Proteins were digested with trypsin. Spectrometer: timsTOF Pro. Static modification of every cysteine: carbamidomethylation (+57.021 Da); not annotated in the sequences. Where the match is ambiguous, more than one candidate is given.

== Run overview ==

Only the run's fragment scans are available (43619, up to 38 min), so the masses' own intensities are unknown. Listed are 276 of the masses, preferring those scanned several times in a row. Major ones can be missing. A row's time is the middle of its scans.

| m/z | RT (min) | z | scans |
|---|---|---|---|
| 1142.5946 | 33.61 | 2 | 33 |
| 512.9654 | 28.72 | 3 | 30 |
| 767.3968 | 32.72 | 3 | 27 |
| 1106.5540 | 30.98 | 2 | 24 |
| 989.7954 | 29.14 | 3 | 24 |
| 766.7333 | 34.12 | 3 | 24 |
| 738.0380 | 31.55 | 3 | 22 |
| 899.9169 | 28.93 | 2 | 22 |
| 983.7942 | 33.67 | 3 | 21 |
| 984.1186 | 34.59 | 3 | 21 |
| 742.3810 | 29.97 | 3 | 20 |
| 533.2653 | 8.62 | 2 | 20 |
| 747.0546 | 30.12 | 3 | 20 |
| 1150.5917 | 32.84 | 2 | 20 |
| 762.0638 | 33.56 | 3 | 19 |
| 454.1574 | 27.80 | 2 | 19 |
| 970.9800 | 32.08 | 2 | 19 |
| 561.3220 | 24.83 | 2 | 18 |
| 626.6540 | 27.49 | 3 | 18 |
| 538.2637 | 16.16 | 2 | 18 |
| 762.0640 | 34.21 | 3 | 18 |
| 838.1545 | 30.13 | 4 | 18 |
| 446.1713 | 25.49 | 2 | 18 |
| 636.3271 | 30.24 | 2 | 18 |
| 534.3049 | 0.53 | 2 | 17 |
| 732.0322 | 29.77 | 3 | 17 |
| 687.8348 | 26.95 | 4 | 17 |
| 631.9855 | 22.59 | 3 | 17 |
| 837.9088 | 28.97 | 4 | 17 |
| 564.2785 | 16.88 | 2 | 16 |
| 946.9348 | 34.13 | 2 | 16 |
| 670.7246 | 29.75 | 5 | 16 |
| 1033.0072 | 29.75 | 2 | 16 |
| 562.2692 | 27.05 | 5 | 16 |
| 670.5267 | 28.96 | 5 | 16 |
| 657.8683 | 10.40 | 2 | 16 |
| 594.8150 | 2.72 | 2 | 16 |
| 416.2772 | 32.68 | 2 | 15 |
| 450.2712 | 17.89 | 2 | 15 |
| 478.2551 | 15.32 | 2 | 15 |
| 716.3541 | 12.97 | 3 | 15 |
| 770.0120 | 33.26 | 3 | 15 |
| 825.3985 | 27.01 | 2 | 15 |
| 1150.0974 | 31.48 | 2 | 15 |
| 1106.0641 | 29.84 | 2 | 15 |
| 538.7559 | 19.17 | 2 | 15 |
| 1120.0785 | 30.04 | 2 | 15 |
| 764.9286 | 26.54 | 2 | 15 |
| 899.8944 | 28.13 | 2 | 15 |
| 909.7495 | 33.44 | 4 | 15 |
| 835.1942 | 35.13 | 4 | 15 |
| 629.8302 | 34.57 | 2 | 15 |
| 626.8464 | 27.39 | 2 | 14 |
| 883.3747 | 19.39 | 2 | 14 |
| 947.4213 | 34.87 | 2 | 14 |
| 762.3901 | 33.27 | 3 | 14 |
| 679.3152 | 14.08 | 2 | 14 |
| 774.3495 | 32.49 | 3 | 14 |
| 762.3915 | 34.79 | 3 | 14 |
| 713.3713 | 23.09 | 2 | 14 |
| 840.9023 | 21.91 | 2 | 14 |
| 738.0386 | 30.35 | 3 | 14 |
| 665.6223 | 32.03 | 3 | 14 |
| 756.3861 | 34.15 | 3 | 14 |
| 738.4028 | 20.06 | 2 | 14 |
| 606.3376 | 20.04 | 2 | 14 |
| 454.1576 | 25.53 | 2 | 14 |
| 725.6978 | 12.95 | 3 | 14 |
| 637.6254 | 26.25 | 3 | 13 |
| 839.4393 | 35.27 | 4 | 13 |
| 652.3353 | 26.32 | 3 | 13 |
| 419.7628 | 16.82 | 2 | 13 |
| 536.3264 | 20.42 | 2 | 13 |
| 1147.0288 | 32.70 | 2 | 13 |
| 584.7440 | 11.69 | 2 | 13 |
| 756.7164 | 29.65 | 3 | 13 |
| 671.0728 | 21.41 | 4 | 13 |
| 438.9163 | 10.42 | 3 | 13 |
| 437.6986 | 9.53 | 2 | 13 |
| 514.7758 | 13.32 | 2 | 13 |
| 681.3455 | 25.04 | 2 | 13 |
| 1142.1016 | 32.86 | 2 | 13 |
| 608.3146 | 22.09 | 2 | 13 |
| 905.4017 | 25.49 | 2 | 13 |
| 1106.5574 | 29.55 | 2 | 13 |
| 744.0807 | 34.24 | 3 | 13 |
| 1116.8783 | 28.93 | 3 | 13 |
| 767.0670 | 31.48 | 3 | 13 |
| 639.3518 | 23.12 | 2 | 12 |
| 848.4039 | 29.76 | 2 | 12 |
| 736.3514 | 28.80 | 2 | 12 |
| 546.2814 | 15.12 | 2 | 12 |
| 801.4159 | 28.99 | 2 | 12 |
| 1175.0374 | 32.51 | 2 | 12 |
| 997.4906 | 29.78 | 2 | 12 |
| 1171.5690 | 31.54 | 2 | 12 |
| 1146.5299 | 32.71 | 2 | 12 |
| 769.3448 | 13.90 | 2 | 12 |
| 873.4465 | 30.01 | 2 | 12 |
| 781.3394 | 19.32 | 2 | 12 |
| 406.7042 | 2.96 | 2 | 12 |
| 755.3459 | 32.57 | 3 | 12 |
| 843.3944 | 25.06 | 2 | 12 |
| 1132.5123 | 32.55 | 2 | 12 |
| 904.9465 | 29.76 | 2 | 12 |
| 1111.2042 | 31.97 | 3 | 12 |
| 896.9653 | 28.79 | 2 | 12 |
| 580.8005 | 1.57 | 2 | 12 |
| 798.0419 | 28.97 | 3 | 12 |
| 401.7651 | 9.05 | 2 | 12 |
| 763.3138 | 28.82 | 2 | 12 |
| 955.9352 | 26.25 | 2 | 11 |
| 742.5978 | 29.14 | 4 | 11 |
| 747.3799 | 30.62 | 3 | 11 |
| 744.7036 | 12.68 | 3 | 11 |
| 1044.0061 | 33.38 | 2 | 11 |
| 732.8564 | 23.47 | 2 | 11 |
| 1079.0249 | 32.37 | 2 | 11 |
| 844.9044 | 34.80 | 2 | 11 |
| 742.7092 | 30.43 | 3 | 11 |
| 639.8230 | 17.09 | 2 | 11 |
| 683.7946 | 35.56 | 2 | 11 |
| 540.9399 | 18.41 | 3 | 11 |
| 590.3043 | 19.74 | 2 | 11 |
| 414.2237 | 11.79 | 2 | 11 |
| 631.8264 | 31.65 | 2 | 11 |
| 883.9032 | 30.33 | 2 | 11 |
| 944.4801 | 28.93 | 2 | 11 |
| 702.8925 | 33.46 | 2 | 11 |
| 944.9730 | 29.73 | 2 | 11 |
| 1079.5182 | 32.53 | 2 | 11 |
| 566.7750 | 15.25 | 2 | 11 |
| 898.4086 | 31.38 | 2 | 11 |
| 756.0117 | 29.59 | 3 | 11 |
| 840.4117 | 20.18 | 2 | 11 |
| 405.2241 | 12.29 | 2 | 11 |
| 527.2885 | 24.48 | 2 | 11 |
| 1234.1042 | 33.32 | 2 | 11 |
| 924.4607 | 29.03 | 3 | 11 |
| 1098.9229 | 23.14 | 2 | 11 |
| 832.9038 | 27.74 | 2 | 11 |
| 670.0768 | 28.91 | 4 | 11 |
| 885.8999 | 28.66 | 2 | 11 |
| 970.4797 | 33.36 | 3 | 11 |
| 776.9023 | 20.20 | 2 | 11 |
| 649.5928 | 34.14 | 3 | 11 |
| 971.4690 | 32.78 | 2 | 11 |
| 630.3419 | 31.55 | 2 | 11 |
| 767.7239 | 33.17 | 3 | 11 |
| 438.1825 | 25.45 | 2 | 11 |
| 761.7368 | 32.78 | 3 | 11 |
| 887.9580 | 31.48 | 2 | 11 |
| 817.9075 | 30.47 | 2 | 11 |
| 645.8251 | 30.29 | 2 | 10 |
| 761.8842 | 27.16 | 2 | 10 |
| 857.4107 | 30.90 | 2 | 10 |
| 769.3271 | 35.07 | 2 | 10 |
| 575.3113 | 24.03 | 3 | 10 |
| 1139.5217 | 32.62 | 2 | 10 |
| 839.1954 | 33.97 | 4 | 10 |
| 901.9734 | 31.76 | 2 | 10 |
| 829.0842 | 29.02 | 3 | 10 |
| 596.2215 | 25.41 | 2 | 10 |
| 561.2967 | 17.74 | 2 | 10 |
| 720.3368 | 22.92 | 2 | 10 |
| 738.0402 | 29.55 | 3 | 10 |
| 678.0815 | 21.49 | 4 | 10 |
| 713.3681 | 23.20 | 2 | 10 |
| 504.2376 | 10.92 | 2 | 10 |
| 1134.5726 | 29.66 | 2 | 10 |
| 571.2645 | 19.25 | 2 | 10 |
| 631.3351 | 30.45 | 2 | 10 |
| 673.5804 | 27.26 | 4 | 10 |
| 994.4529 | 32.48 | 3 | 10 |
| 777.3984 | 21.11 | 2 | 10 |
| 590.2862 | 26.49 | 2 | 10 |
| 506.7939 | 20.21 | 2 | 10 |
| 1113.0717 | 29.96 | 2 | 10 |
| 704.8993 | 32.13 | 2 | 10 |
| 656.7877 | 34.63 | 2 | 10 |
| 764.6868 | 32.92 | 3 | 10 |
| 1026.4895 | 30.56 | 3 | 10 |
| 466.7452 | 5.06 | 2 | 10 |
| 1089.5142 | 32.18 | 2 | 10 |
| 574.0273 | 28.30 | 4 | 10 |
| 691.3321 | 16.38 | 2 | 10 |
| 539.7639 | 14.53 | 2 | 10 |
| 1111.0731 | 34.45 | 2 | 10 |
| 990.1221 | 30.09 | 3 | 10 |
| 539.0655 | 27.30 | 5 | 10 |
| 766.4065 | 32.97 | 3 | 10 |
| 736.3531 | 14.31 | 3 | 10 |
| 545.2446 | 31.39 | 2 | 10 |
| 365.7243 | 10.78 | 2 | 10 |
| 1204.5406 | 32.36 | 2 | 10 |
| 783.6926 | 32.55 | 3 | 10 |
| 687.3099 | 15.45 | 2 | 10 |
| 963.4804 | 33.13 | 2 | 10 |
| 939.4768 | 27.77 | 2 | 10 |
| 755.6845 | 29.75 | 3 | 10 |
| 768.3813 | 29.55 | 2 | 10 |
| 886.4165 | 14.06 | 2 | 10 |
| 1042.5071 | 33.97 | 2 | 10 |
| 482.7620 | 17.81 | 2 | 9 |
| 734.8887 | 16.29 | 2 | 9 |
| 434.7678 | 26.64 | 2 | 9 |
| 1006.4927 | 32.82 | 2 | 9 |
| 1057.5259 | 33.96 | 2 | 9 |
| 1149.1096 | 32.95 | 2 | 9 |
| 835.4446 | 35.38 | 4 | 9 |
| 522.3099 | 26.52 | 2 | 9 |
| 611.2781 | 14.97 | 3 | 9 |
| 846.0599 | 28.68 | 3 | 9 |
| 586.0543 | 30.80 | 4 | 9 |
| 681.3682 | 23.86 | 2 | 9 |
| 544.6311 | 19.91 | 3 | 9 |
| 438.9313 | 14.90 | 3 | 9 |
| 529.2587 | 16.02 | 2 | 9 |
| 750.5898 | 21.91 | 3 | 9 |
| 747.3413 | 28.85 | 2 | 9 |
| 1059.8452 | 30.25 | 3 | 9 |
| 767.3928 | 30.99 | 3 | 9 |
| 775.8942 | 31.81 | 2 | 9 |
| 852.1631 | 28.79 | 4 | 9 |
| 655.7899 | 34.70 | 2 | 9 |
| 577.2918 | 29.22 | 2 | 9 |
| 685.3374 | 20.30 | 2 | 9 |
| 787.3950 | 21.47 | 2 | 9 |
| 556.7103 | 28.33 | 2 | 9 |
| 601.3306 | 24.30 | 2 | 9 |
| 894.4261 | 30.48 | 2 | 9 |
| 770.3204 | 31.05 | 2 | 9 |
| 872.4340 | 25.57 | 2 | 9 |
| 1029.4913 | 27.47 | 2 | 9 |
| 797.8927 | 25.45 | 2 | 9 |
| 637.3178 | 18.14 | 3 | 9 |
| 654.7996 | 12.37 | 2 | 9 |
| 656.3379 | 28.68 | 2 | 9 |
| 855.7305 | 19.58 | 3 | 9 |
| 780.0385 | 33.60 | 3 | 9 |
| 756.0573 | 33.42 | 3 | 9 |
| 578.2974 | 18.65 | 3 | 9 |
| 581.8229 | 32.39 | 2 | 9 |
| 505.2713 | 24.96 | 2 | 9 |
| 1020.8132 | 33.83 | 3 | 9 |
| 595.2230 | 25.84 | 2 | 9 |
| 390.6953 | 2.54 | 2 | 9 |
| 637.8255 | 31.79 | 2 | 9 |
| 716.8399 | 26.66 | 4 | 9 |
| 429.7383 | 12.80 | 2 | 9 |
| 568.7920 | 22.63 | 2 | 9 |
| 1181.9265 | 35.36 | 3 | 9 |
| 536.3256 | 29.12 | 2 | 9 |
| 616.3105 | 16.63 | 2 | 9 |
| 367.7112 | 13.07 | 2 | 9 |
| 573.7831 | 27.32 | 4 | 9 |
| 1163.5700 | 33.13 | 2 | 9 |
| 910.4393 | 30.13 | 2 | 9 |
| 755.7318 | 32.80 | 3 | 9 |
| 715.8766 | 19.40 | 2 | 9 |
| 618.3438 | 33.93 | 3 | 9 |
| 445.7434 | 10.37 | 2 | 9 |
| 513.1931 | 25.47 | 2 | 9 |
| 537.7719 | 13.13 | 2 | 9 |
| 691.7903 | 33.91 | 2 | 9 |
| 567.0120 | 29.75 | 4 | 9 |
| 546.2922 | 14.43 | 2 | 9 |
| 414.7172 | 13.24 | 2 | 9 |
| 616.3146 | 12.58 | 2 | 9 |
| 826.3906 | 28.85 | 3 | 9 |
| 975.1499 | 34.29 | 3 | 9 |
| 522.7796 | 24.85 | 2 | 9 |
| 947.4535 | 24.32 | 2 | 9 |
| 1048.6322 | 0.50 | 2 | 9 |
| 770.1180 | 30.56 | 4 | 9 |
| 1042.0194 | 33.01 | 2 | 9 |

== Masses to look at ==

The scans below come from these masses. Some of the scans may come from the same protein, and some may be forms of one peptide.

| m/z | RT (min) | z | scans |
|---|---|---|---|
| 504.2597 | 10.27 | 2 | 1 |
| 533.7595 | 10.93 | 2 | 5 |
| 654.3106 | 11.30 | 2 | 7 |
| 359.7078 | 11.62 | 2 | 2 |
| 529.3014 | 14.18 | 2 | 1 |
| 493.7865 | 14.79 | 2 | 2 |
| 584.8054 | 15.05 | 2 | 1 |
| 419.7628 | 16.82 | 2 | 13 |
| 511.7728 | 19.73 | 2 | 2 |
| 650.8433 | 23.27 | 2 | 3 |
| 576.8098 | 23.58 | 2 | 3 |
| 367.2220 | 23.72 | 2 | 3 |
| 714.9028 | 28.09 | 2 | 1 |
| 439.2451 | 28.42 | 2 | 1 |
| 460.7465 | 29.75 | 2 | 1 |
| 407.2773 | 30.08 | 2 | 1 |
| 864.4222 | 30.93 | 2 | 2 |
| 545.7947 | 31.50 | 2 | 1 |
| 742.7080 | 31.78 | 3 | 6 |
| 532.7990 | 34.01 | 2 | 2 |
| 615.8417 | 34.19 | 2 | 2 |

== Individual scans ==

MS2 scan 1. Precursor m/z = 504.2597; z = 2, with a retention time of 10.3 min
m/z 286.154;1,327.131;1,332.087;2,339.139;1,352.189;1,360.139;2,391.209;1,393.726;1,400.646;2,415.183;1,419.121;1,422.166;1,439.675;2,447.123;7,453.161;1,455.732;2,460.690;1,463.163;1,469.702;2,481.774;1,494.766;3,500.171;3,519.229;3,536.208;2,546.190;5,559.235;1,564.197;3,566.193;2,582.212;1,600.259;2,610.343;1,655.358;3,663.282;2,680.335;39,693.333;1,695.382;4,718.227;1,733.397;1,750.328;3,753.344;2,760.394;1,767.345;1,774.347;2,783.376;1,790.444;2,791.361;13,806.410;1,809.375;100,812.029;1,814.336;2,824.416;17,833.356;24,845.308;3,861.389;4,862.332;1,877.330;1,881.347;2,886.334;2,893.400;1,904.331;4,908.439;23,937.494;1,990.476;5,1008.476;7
Fragment assignments: -
Top candidate: no confident match

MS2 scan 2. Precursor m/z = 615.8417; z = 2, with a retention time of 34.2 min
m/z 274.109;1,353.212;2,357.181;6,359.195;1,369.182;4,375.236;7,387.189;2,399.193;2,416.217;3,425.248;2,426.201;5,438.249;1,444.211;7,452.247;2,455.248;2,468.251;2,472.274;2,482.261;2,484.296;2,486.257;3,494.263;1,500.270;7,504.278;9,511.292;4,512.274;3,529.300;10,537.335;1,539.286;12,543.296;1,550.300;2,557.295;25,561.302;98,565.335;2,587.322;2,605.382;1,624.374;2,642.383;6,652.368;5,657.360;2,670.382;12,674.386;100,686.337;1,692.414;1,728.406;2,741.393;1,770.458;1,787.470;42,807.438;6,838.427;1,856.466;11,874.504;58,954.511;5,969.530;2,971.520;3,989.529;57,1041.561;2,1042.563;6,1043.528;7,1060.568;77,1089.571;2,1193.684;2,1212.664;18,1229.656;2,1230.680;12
Fragment assignments:
mz,ion
561.302,y4
674.386,y5
787.470,y6
874.504,y7
357.181,b3
444.211,b4
557.295,b5
670.382,b6
543.296,y4-H2O
657.360,y5-NH3
426.201,b4-H2O
539.286,b5-H2O
652.368,b6-H2O
416.217,a4
529.300,a5
642.383,a6
1230.680,precursor
387.189,internal-EKE
500.270,internal-LEKE
Top candidate: ENISLLEKER
Estimated confidence: fairly high
Lower-ranked matches: nothing close

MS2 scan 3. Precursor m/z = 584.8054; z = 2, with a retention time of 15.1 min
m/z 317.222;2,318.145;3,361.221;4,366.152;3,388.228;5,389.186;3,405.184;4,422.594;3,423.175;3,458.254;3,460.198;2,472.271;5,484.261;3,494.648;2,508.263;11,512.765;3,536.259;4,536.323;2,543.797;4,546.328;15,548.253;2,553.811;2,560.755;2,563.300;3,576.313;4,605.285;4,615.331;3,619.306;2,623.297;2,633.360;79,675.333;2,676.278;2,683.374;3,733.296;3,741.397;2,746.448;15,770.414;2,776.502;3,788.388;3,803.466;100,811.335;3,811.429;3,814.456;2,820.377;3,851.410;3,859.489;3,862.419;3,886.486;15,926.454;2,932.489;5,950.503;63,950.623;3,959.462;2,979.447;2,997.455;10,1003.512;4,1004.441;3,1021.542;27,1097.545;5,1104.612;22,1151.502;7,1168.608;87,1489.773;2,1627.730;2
Fragment assignments:
mz,ion
546.328,y5
633.360,y6
746.448,y7
423.175,b3
536.259,b4
623.297,b5
605.285,b5-H2O
508.263,a4
1168.608,precursor
Top candidate: KM[Oxidation]M[Oxidation]LSQIASK
Estimated confidence: medium
Lower-ranked matches: nothing close

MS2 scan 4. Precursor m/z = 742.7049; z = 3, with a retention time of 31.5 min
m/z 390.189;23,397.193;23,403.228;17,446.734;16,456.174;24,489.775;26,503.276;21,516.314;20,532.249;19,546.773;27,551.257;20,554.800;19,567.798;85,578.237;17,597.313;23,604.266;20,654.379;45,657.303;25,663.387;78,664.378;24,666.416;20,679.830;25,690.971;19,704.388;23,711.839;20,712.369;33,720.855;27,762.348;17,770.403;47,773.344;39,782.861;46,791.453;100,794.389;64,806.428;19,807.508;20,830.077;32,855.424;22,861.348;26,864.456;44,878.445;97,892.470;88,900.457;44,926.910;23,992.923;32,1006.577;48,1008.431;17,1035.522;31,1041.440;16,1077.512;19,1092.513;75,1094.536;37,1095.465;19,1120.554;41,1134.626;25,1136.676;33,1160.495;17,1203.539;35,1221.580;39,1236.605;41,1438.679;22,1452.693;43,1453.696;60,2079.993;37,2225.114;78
Fragment assignments:
mz,ion
403.228,y4
516.314,y5
663.387,y6
791.453,y7
1035.522,y9
1092.513,y10
546.773,y10^2
1221.580,y11
551.257,b5
397.193,b7^2
892.470,b8
446.734,b8^2
503.276,b9^2
567.798,b10^2
2079.993,b19
Top candidate: LGEHNIEVLEGN[Deamidated]EQFINAAK
Estimated confidence: fairly high
Lower-ranked matches: LGEHNIEVLEGNEQ[Deamidated]FINAAK, very low

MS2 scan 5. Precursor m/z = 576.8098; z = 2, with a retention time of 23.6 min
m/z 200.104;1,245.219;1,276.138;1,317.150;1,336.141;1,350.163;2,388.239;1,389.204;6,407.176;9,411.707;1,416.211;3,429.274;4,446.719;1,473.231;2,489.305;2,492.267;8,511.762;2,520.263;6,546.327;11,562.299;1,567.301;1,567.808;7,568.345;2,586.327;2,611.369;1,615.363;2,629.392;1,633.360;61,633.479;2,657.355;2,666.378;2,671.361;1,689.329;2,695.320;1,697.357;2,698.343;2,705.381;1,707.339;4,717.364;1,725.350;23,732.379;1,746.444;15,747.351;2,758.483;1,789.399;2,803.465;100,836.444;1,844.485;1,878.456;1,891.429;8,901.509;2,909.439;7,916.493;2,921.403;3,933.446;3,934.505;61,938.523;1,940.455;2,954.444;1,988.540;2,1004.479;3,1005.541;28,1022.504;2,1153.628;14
Fragment assignments:
mz,ion
546.327,y5
633.360,y6
746.444,y7
276.138,b2
407.176,b3
520.263,b4
671.361,b6-CH4SO
416.211,b7-NH3^2
492.267,a4
567.808,precursor-H2O^2
Top candidate: KM[Oxidation]MLSQIASK
Estimated confidence: medium
Lower-ranked matches: KMM[Oxidation]LSQIASK, very low

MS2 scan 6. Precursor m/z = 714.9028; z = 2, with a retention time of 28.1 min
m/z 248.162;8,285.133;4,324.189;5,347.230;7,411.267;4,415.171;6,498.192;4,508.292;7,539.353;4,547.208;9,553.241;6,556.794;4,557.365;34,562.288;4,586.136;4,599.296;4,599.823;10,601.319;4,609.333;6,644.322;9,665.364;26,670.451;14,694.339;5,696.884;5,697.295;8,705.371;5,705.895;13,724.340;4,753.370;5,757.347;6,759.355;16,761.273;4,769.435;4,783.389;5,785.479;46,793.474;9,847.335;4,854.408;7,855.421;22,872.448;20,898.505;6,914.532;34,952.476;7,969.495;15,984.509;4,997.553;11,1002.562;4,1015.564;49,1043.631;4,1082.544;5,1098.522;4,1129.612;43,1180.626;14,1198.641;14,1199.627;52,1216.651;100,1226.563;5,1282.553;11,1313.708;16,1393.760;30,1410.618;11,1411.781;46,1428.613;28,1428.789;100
Fragment assignments:
mz,ion
248.162,y2
347.230,y3
557.365,y5
670.451,y6
785.479,y7
914.532,y8
1015.564,y9
508.292,y9^2
1129.612,y10
1216.651,y11
665.364,y12^2
644.322,b6
759.355,b7
872.448,b8
969.495,b9
539.353,y5-H2O
997.553,y9-H2O
556.794,y10-NH3^2
1198.641,y11-H2O
1199.627,y11-NH3
599.823,y11-H2O^2
855.421,b8-NH3
952.476,b9-NH3
705.895,precursor-H2O^2
Top candidate: VLSNTEDLPLVTK
Estimated confidence: high
Lower-ranked matches: nothing close

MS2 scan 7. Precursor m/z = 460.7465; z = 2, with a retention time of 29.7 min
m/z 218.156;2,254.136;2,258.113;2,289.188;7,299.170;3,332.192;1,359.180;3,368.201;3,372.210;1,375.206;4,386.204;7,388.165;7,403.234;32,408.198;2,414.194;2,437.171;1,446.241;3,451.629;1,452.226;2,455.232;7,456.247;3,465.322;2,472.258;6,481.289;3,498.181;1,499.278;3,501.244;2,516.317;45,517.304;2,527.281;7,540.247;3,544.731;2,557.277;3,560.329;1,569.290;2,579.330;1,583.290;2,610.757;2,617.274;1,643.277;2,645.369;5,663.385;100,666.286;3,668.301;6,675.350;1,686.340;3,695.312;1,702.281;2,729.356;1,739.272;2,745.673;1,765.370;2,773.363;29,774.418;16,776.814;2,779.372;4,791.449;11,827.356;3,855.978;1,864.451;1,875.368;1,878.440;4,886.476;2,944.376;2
Fragment assignments:
mz,ion
403.234,y3
516.317,y4
663.385,y5
332.192,y5^2
791.449,y6
258.113,b2
386.204,y3-NH3
774.418,y6-NH3
501.244,b4-NH3
452.226,precursor-NH3^2
Top candidate: EQFLQQK
Estimated confidence: low
Lower-ranked matches: nothing close

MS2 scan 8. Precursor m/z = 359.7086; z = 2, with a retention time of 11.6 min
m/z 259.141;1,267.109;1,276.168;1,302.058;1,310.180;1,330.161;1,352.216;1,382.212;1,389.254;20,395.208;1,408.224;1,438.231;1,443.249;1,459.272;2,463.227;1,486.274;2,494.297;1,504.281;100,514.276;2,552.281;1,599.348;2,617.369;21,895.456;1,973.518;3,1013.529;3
Fragment assignments: -
Top candidate: unknown

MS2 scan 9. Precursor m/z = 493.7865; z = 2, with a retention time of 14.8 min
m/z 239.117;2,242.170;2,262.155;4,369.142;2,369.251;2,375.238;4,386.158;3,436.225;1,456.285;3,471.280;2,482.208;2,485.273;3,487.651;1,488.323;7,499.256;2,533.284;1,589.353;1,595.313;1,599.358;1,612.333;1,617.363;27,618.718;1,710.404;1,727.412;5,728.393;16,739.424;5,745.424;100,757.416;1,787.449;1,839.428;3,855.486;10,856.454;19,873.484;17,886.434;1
Fragment assignments:
mz,ion
262.155,y2
375.238,y3
488.323,y4
617.363,y5
745.424,y6
873.484,y7
499.256,b4
612.333,b5
599.358,y5-H2O
727.412,y6-H2O
728.393,y6-NH3
855.486,y7-H2O
856.454,y7-NH3
595.313,b5-NH3
485.273,precursor-NH3^2
Top candidate: LQQELLSR
Estimated confidence: high
Lower-ranked matches: nothing close

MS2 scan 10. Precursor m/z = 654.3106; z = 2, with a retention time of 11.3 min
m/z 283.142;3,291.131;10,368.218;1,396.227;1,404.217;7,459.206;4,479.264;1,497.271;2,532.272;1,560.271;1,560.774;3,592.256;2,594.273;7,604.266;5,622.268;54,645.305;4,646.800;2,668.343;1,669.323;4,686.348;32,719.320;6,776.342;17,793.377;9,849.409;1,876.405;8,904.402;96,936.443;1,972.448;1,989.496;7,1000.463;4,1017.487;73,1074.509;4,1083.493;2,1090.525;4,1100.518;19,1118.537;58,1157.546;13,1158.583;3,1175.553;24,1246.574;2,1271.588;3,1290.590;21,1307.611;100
Fragment assignments: -
Top candidate: unassigned

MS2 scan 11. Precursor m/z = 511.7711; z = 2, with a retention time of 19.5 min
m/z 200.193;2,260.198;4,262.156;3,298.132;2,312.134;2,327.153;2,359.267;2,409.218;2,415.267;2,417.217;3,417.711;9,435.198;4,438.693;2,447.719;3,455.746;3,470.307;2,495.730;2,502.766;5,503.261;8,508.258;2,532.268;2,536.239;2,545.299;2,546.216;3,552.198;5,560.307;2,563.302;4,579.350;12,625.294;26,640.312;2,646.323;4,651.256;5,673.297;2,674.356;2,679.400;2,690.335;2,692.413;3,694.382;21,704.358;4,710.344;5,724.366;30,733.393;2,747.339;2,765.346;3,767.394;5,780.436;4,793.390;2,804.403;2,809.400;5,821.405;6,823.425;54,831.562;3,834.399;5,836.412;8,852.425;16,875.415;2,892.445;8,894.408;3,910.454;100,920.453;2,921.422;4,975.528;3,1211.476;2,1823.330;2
Fragment assignments:
mz,ion
262.156,y2
409.218,y3
625.294,y5
724.366,y6
852.425,y7
834.399,y7-H2O
417.711,y7-H2O^2
502.766,precursor-H2O^2
503.261,precursor-NH3^2
Top candidate: GLQVDTFSR
Estimated confidence: medium
Lower-ranked matches: nothing close

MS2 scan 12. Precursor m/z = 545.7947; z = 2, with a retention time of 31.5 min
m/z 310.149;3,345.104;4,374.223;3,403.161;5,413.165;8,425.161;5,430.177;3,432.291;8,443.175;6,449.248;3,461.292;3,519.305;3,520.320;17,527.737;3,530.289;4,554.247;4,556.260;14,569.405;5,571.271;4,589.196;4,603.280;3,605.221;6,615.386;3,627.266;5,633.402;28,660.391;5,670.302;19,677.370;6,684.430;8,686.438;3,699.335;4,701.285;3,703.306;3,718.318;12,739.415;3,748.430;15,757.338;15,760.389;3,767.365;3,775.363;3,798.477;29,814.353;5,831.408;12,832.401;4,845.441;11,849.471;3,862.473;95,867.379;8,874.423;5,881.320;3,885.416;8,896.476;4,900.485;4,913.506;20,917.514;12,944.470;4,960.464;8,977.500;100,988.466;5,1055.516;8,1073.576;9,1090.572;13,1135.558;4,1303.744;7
Fragment assignments:
mz,ion
520.320,y4
633.402,y5
748.430,y6
862.473,y7
977.500,y8
571.271,b5
718.318,b6
831.408,b7
944.470,b8
569.405,y5-CH4SO
684.430,y6-CH4SO
798.477,y7-CH4SO
845.441,y7-NH3
913.506,y8-CH4SO
960.464,y8-NH3
554.247,b5-NH3
701.285,b6-NH3
814.353,b7-NH3
345.104,internal-DND
Top candidate: LDNDIM[Oxidation]LIK
Estimated confidence: high
Lower-ranked matches: nothing close

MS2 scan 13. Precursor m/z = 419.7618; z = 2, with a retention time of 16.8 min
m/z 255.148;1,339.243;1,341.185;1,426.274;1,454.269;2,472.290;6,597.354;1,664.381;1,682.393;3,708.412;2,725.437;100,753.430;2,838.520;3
Fragment assignments: -
Top candidate: none found

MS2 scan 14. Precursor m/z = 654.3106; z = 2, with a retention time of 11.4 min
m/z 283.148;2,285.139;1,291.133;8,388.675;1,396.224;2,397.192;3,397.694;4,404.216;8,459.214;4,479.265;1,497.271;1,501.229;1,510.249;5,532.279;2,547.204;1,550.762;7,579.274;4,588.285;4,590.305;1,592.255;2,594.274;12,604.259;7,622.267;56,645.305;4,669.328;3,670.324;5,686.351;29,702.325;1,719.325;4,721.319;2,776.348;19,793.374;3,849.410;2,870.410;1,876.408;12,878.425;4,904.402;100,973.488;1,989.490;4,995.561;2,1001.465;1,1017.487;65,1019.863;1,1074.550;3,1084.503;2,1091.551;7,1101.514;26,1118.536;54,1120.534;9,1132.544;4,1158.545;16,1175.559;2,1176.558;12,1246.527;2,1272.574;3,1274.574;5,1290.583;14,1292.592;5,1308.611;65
Fragment assignments: -
Top candidate: none found

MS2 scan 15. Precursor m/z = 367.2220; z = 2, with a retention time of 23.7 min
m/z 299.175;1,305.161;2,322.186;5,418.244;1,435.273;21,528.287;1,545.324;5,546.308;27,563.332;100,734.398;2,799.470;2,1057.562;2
Fragment assignments:
mz,ion
322.186,y2
435.273,y3
563.332,y5
299.175,b4
305.161,y2-NH3
418.244,y3-NH3
546.308,y5-NH3
Top candidate: GLAGLFR
Estimated confidence: low
Lower-ranked matches: GIAGLFR, low

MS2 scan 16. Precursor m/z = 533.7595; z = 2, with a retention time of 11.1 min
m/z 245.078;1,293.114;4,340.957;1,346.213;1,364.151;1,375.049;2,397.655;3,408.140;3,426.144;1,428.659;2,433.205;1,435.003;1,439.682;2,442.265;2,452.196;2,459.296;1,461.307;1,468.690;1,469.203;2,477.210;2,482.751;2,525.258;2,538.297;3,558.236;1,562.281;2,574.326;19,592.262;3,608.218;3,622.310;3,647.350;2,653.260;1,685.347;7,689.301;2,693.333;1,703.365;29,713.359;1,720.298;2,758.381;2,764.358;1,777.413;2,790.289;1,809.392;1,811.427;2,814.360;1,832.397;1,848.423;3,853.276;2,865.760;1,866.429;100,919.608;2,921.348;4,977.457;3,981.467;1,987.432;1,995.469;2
Fragment assignments:
mz,ion
574.326,y5
703.365,y6
866.429,y7
995.469,y8
364.151,b3
848.423,y7-H2O
977.457,y8-H2O
452.196,b8-NH3^2
Top candidate: AEYEERAAK
Estimated confidence: fairly high
Lower-ranked matches: nothing close

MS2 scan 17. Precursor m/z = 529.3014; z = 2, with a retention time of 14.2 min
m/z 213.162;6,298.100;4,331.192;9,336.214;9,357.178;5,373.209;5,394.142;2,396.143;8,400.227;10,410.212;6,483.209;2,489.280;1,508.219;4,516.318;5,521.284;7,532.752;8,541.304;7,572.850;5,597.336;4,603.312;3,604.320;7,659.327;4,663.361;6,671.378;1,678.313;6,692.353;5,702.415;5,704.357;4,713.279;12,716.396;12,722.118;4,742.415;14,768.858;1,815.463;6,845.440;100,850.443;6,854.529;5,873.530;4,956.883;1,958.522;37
Fragment assignments:
mz,ion
603.312,y5
716.396,y6
845.440,y7
958.522,y8
213.162,b2
Top candidate: VLELFDPPK
Estimated confidence: low
Lower-ranked matches: nothing close

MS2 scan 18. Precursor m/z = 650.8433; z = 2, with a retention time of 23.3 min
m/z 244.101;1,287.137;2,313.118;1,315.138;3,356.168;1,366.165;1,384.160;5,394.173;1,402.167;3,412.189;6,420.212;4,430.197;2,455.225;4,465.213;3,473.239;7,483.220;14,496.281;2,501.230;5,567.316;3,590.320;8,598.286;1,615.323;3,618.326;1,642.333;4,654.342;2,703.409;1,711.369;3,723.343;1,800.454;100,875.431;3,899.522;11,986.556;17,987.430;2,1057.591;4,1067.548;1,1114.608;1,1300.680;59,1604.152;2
Fragment assignments:
mz,ion
420.212,y4
590.320,y6
703.409,y7
800.454,y8
501.230,b5
598.286,b6
711.369,b7
1067.548,b11
473.239,y5-H2O
483.220,b5-H2O
642.333,precursor-NH3^2
1300.680,precursor
567.316,internal-PIVAAD
Top candidate: LNGTDPIVAADSK
Estimated confidence: fairly high
Lower-ranked matches: nothing close

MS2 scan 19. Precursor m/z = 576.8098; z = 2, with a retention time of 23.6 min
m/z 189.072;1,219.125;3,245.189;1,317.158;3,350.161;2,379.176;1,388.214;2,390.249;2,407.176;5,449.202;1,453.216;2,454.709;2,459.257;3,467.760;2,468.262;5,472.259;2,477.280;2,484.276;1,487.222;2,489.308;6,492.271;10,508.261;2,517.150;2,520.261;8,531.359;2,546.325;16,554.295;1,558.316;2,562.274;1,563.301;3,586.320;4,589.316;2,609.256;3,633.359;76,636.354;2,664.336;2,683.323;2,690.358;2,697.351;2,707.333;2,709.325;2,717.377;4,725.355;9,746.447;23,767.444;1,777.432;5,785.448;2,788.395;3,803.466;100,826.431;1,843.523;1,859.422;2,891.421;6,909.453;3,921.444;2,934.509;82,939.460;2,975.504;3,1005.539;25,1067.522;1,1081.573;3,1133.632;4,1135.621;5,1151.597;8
Fragment assignments:
mz,ion
546.325,y5
633.359,y6
746.447,y7
407.176,b3
520.261,b4
379.176,a3
492.271,a4
Top candidate: KMM[Oxidation]LSQIASK
Estimated confidence: low
Lower-ranked matches: KM[Oxidation]MLSQIASK, very low

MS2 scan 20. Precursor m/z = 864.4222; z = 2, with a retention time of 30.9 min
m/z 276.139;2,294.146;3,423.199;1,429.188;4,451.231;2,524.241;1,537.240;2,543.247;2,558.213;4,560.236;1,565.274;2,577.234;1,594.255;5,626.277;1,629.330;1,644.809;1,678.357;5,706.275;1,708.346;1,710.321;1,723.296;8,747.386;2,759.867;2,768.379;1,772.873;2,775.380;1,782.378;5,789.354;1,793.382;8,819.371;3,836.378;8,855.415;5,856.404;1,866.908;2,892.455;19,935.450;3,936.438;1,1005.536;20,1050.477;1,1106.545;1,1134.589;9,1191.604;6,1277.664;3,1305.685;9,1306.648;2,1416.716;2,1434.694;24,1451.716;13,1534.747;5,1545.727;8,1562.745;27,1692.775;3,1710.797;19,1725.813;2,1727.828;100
Fragment assignments:
mz,ion
294.146,y2
537.240,y4
594.255,y5
723.296,y6
836.378,y7
935.450,y8
793.382,b7
892.455,b8
1005.536,b9
1134.589,b10
1191.604,b11
1434.694,b13
1562.745,b14
577.234,y5-NH3
706.275,y6-NH3
775.380,b7-H2O
644.809,b12-NH3^2
1545.727,b14-NH3
772.873,b14-H2O^2
1534.747,a14
855.415,precursor-H2O^2
1727.828,precursor
Top candidate: LGEHNIEVLEGNEQF
Estimated confidence: high
Lower-ranked matches: nothing close

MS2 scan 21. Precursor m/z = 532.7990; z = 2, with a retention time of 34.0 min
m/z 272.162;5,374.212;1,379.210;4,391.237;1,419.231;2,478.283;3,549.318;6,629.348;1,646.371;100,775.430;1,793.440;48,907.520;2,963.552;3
Fragment assignments:
mz,ion
419.231,y4
646.371,b5
629.348,b5-NH3
Top candidate: VYRRAGSQK
Estimated confidence: low
Lower-ranked matches: nothing close

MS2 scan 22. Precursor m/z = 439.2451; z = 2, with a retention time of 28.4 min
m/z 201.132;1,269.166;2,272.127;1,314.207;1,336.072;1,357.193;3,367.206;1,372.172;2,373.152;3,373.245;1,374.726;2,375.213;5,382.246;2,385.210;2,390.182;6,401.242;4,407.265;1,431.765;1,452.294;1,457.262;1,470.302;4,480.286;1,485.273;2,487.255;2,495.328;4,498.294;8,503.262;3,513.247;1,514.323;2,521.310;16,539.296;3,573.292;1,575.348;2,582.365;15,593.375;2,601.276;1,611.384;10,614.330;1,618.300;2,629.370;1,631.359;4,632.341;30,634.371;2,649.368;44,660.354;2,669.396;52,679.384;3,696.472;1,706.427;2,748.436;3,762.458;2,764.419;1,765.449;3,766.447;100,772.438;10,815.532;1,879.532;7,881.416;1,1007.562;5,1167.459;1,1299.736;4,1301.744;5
Fragment assignments:
mz,ion
407.265,y3
521.310,y4
649.368,y5
762.458,y6
618.300,b5
632.341,y5-NH3
503.262,internal-LQNF
Top candidate: DLQNFLK
Estimated confidence: fairly high
Lower-ranked matches: nothing close

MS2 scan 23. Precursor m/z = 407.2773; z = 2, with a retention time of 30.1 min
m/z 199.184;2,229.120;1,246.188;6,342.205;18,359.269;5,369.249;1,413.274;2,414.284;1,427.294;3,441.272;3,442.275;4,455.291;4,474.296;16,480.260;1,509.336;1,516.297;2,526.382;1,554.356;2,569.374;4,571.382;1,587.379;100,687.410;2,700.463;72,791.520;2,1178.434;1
Fragment assignments:
mz,ion
246.188,y2
359.269,y3
474.296,y4
587.379,y5
700.463,y6
455.291,b4
569.374,y5-H2O
199.184,a2
427.294,a4
229.120,internal-LD
342.205,internal-ILD
441.272,internal-LDLV
Top candidate: IILDLVK
Estimated confidence: fairly high
Lower-ranked matches: nothing close

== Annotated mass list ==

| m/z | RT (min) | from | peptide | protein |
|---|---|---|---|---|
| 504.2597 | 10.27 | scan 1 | no label | - |
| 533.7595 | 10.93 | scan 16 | AEYEERAAK | - |
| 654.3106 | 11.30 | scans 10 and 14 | no label | - |
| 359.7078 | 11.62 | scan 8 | no label | - |
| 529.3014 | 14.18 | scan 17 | VLELFDPPK (uncertain) | - |
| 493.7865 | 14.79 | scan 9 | LQQELLSR | MICOS complex subunit MIC60 (W2LN13) |
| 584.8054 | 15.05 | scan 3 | KM[Oxidation]M[Oxidation]LSQIASK (uncertain) | - |
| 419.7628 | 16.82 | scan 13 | no label | - |
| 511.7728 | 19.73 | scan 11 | GLQVDTFSR (uncertain) | - |
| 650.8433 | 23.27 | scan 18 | LNGTDPIVAADSK | - |
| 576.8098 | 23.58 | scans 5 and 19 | KM[Oxidation]MLSQIASK (site uncertain) | - |
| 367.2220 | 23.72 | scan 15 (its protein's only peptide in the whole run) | GLAGLFR (I or L uncertain) | Uncharacterized protein (A0A0W8CEJ6) (rests on one peptide) |
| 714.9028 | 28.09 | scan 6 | VLSNTEDLPLVTK | - |
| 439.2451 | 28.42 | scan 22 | DLQNFLK | - |
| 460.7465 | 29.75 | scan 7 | EQFLQQK (only a guess) | - |
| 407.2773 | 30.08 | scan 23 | IILDLVK | - |
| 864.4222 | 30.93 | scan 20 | LGEHNIEVLEGNEQF | - |
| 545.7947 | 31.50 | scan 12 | LDNDIM[Oxidation]LIK | Trypsin (P00761) of Sus scrofa, a contaminant |
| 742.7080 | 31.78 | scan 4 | LGEHNIEVLEGN[Deamidated]EQFINAAK (site uncertain) | - |
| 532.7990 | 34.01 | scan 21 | VYRRAGSQK (only a guess) | - |
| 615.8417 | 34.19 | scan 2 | ENISLLEKER | - |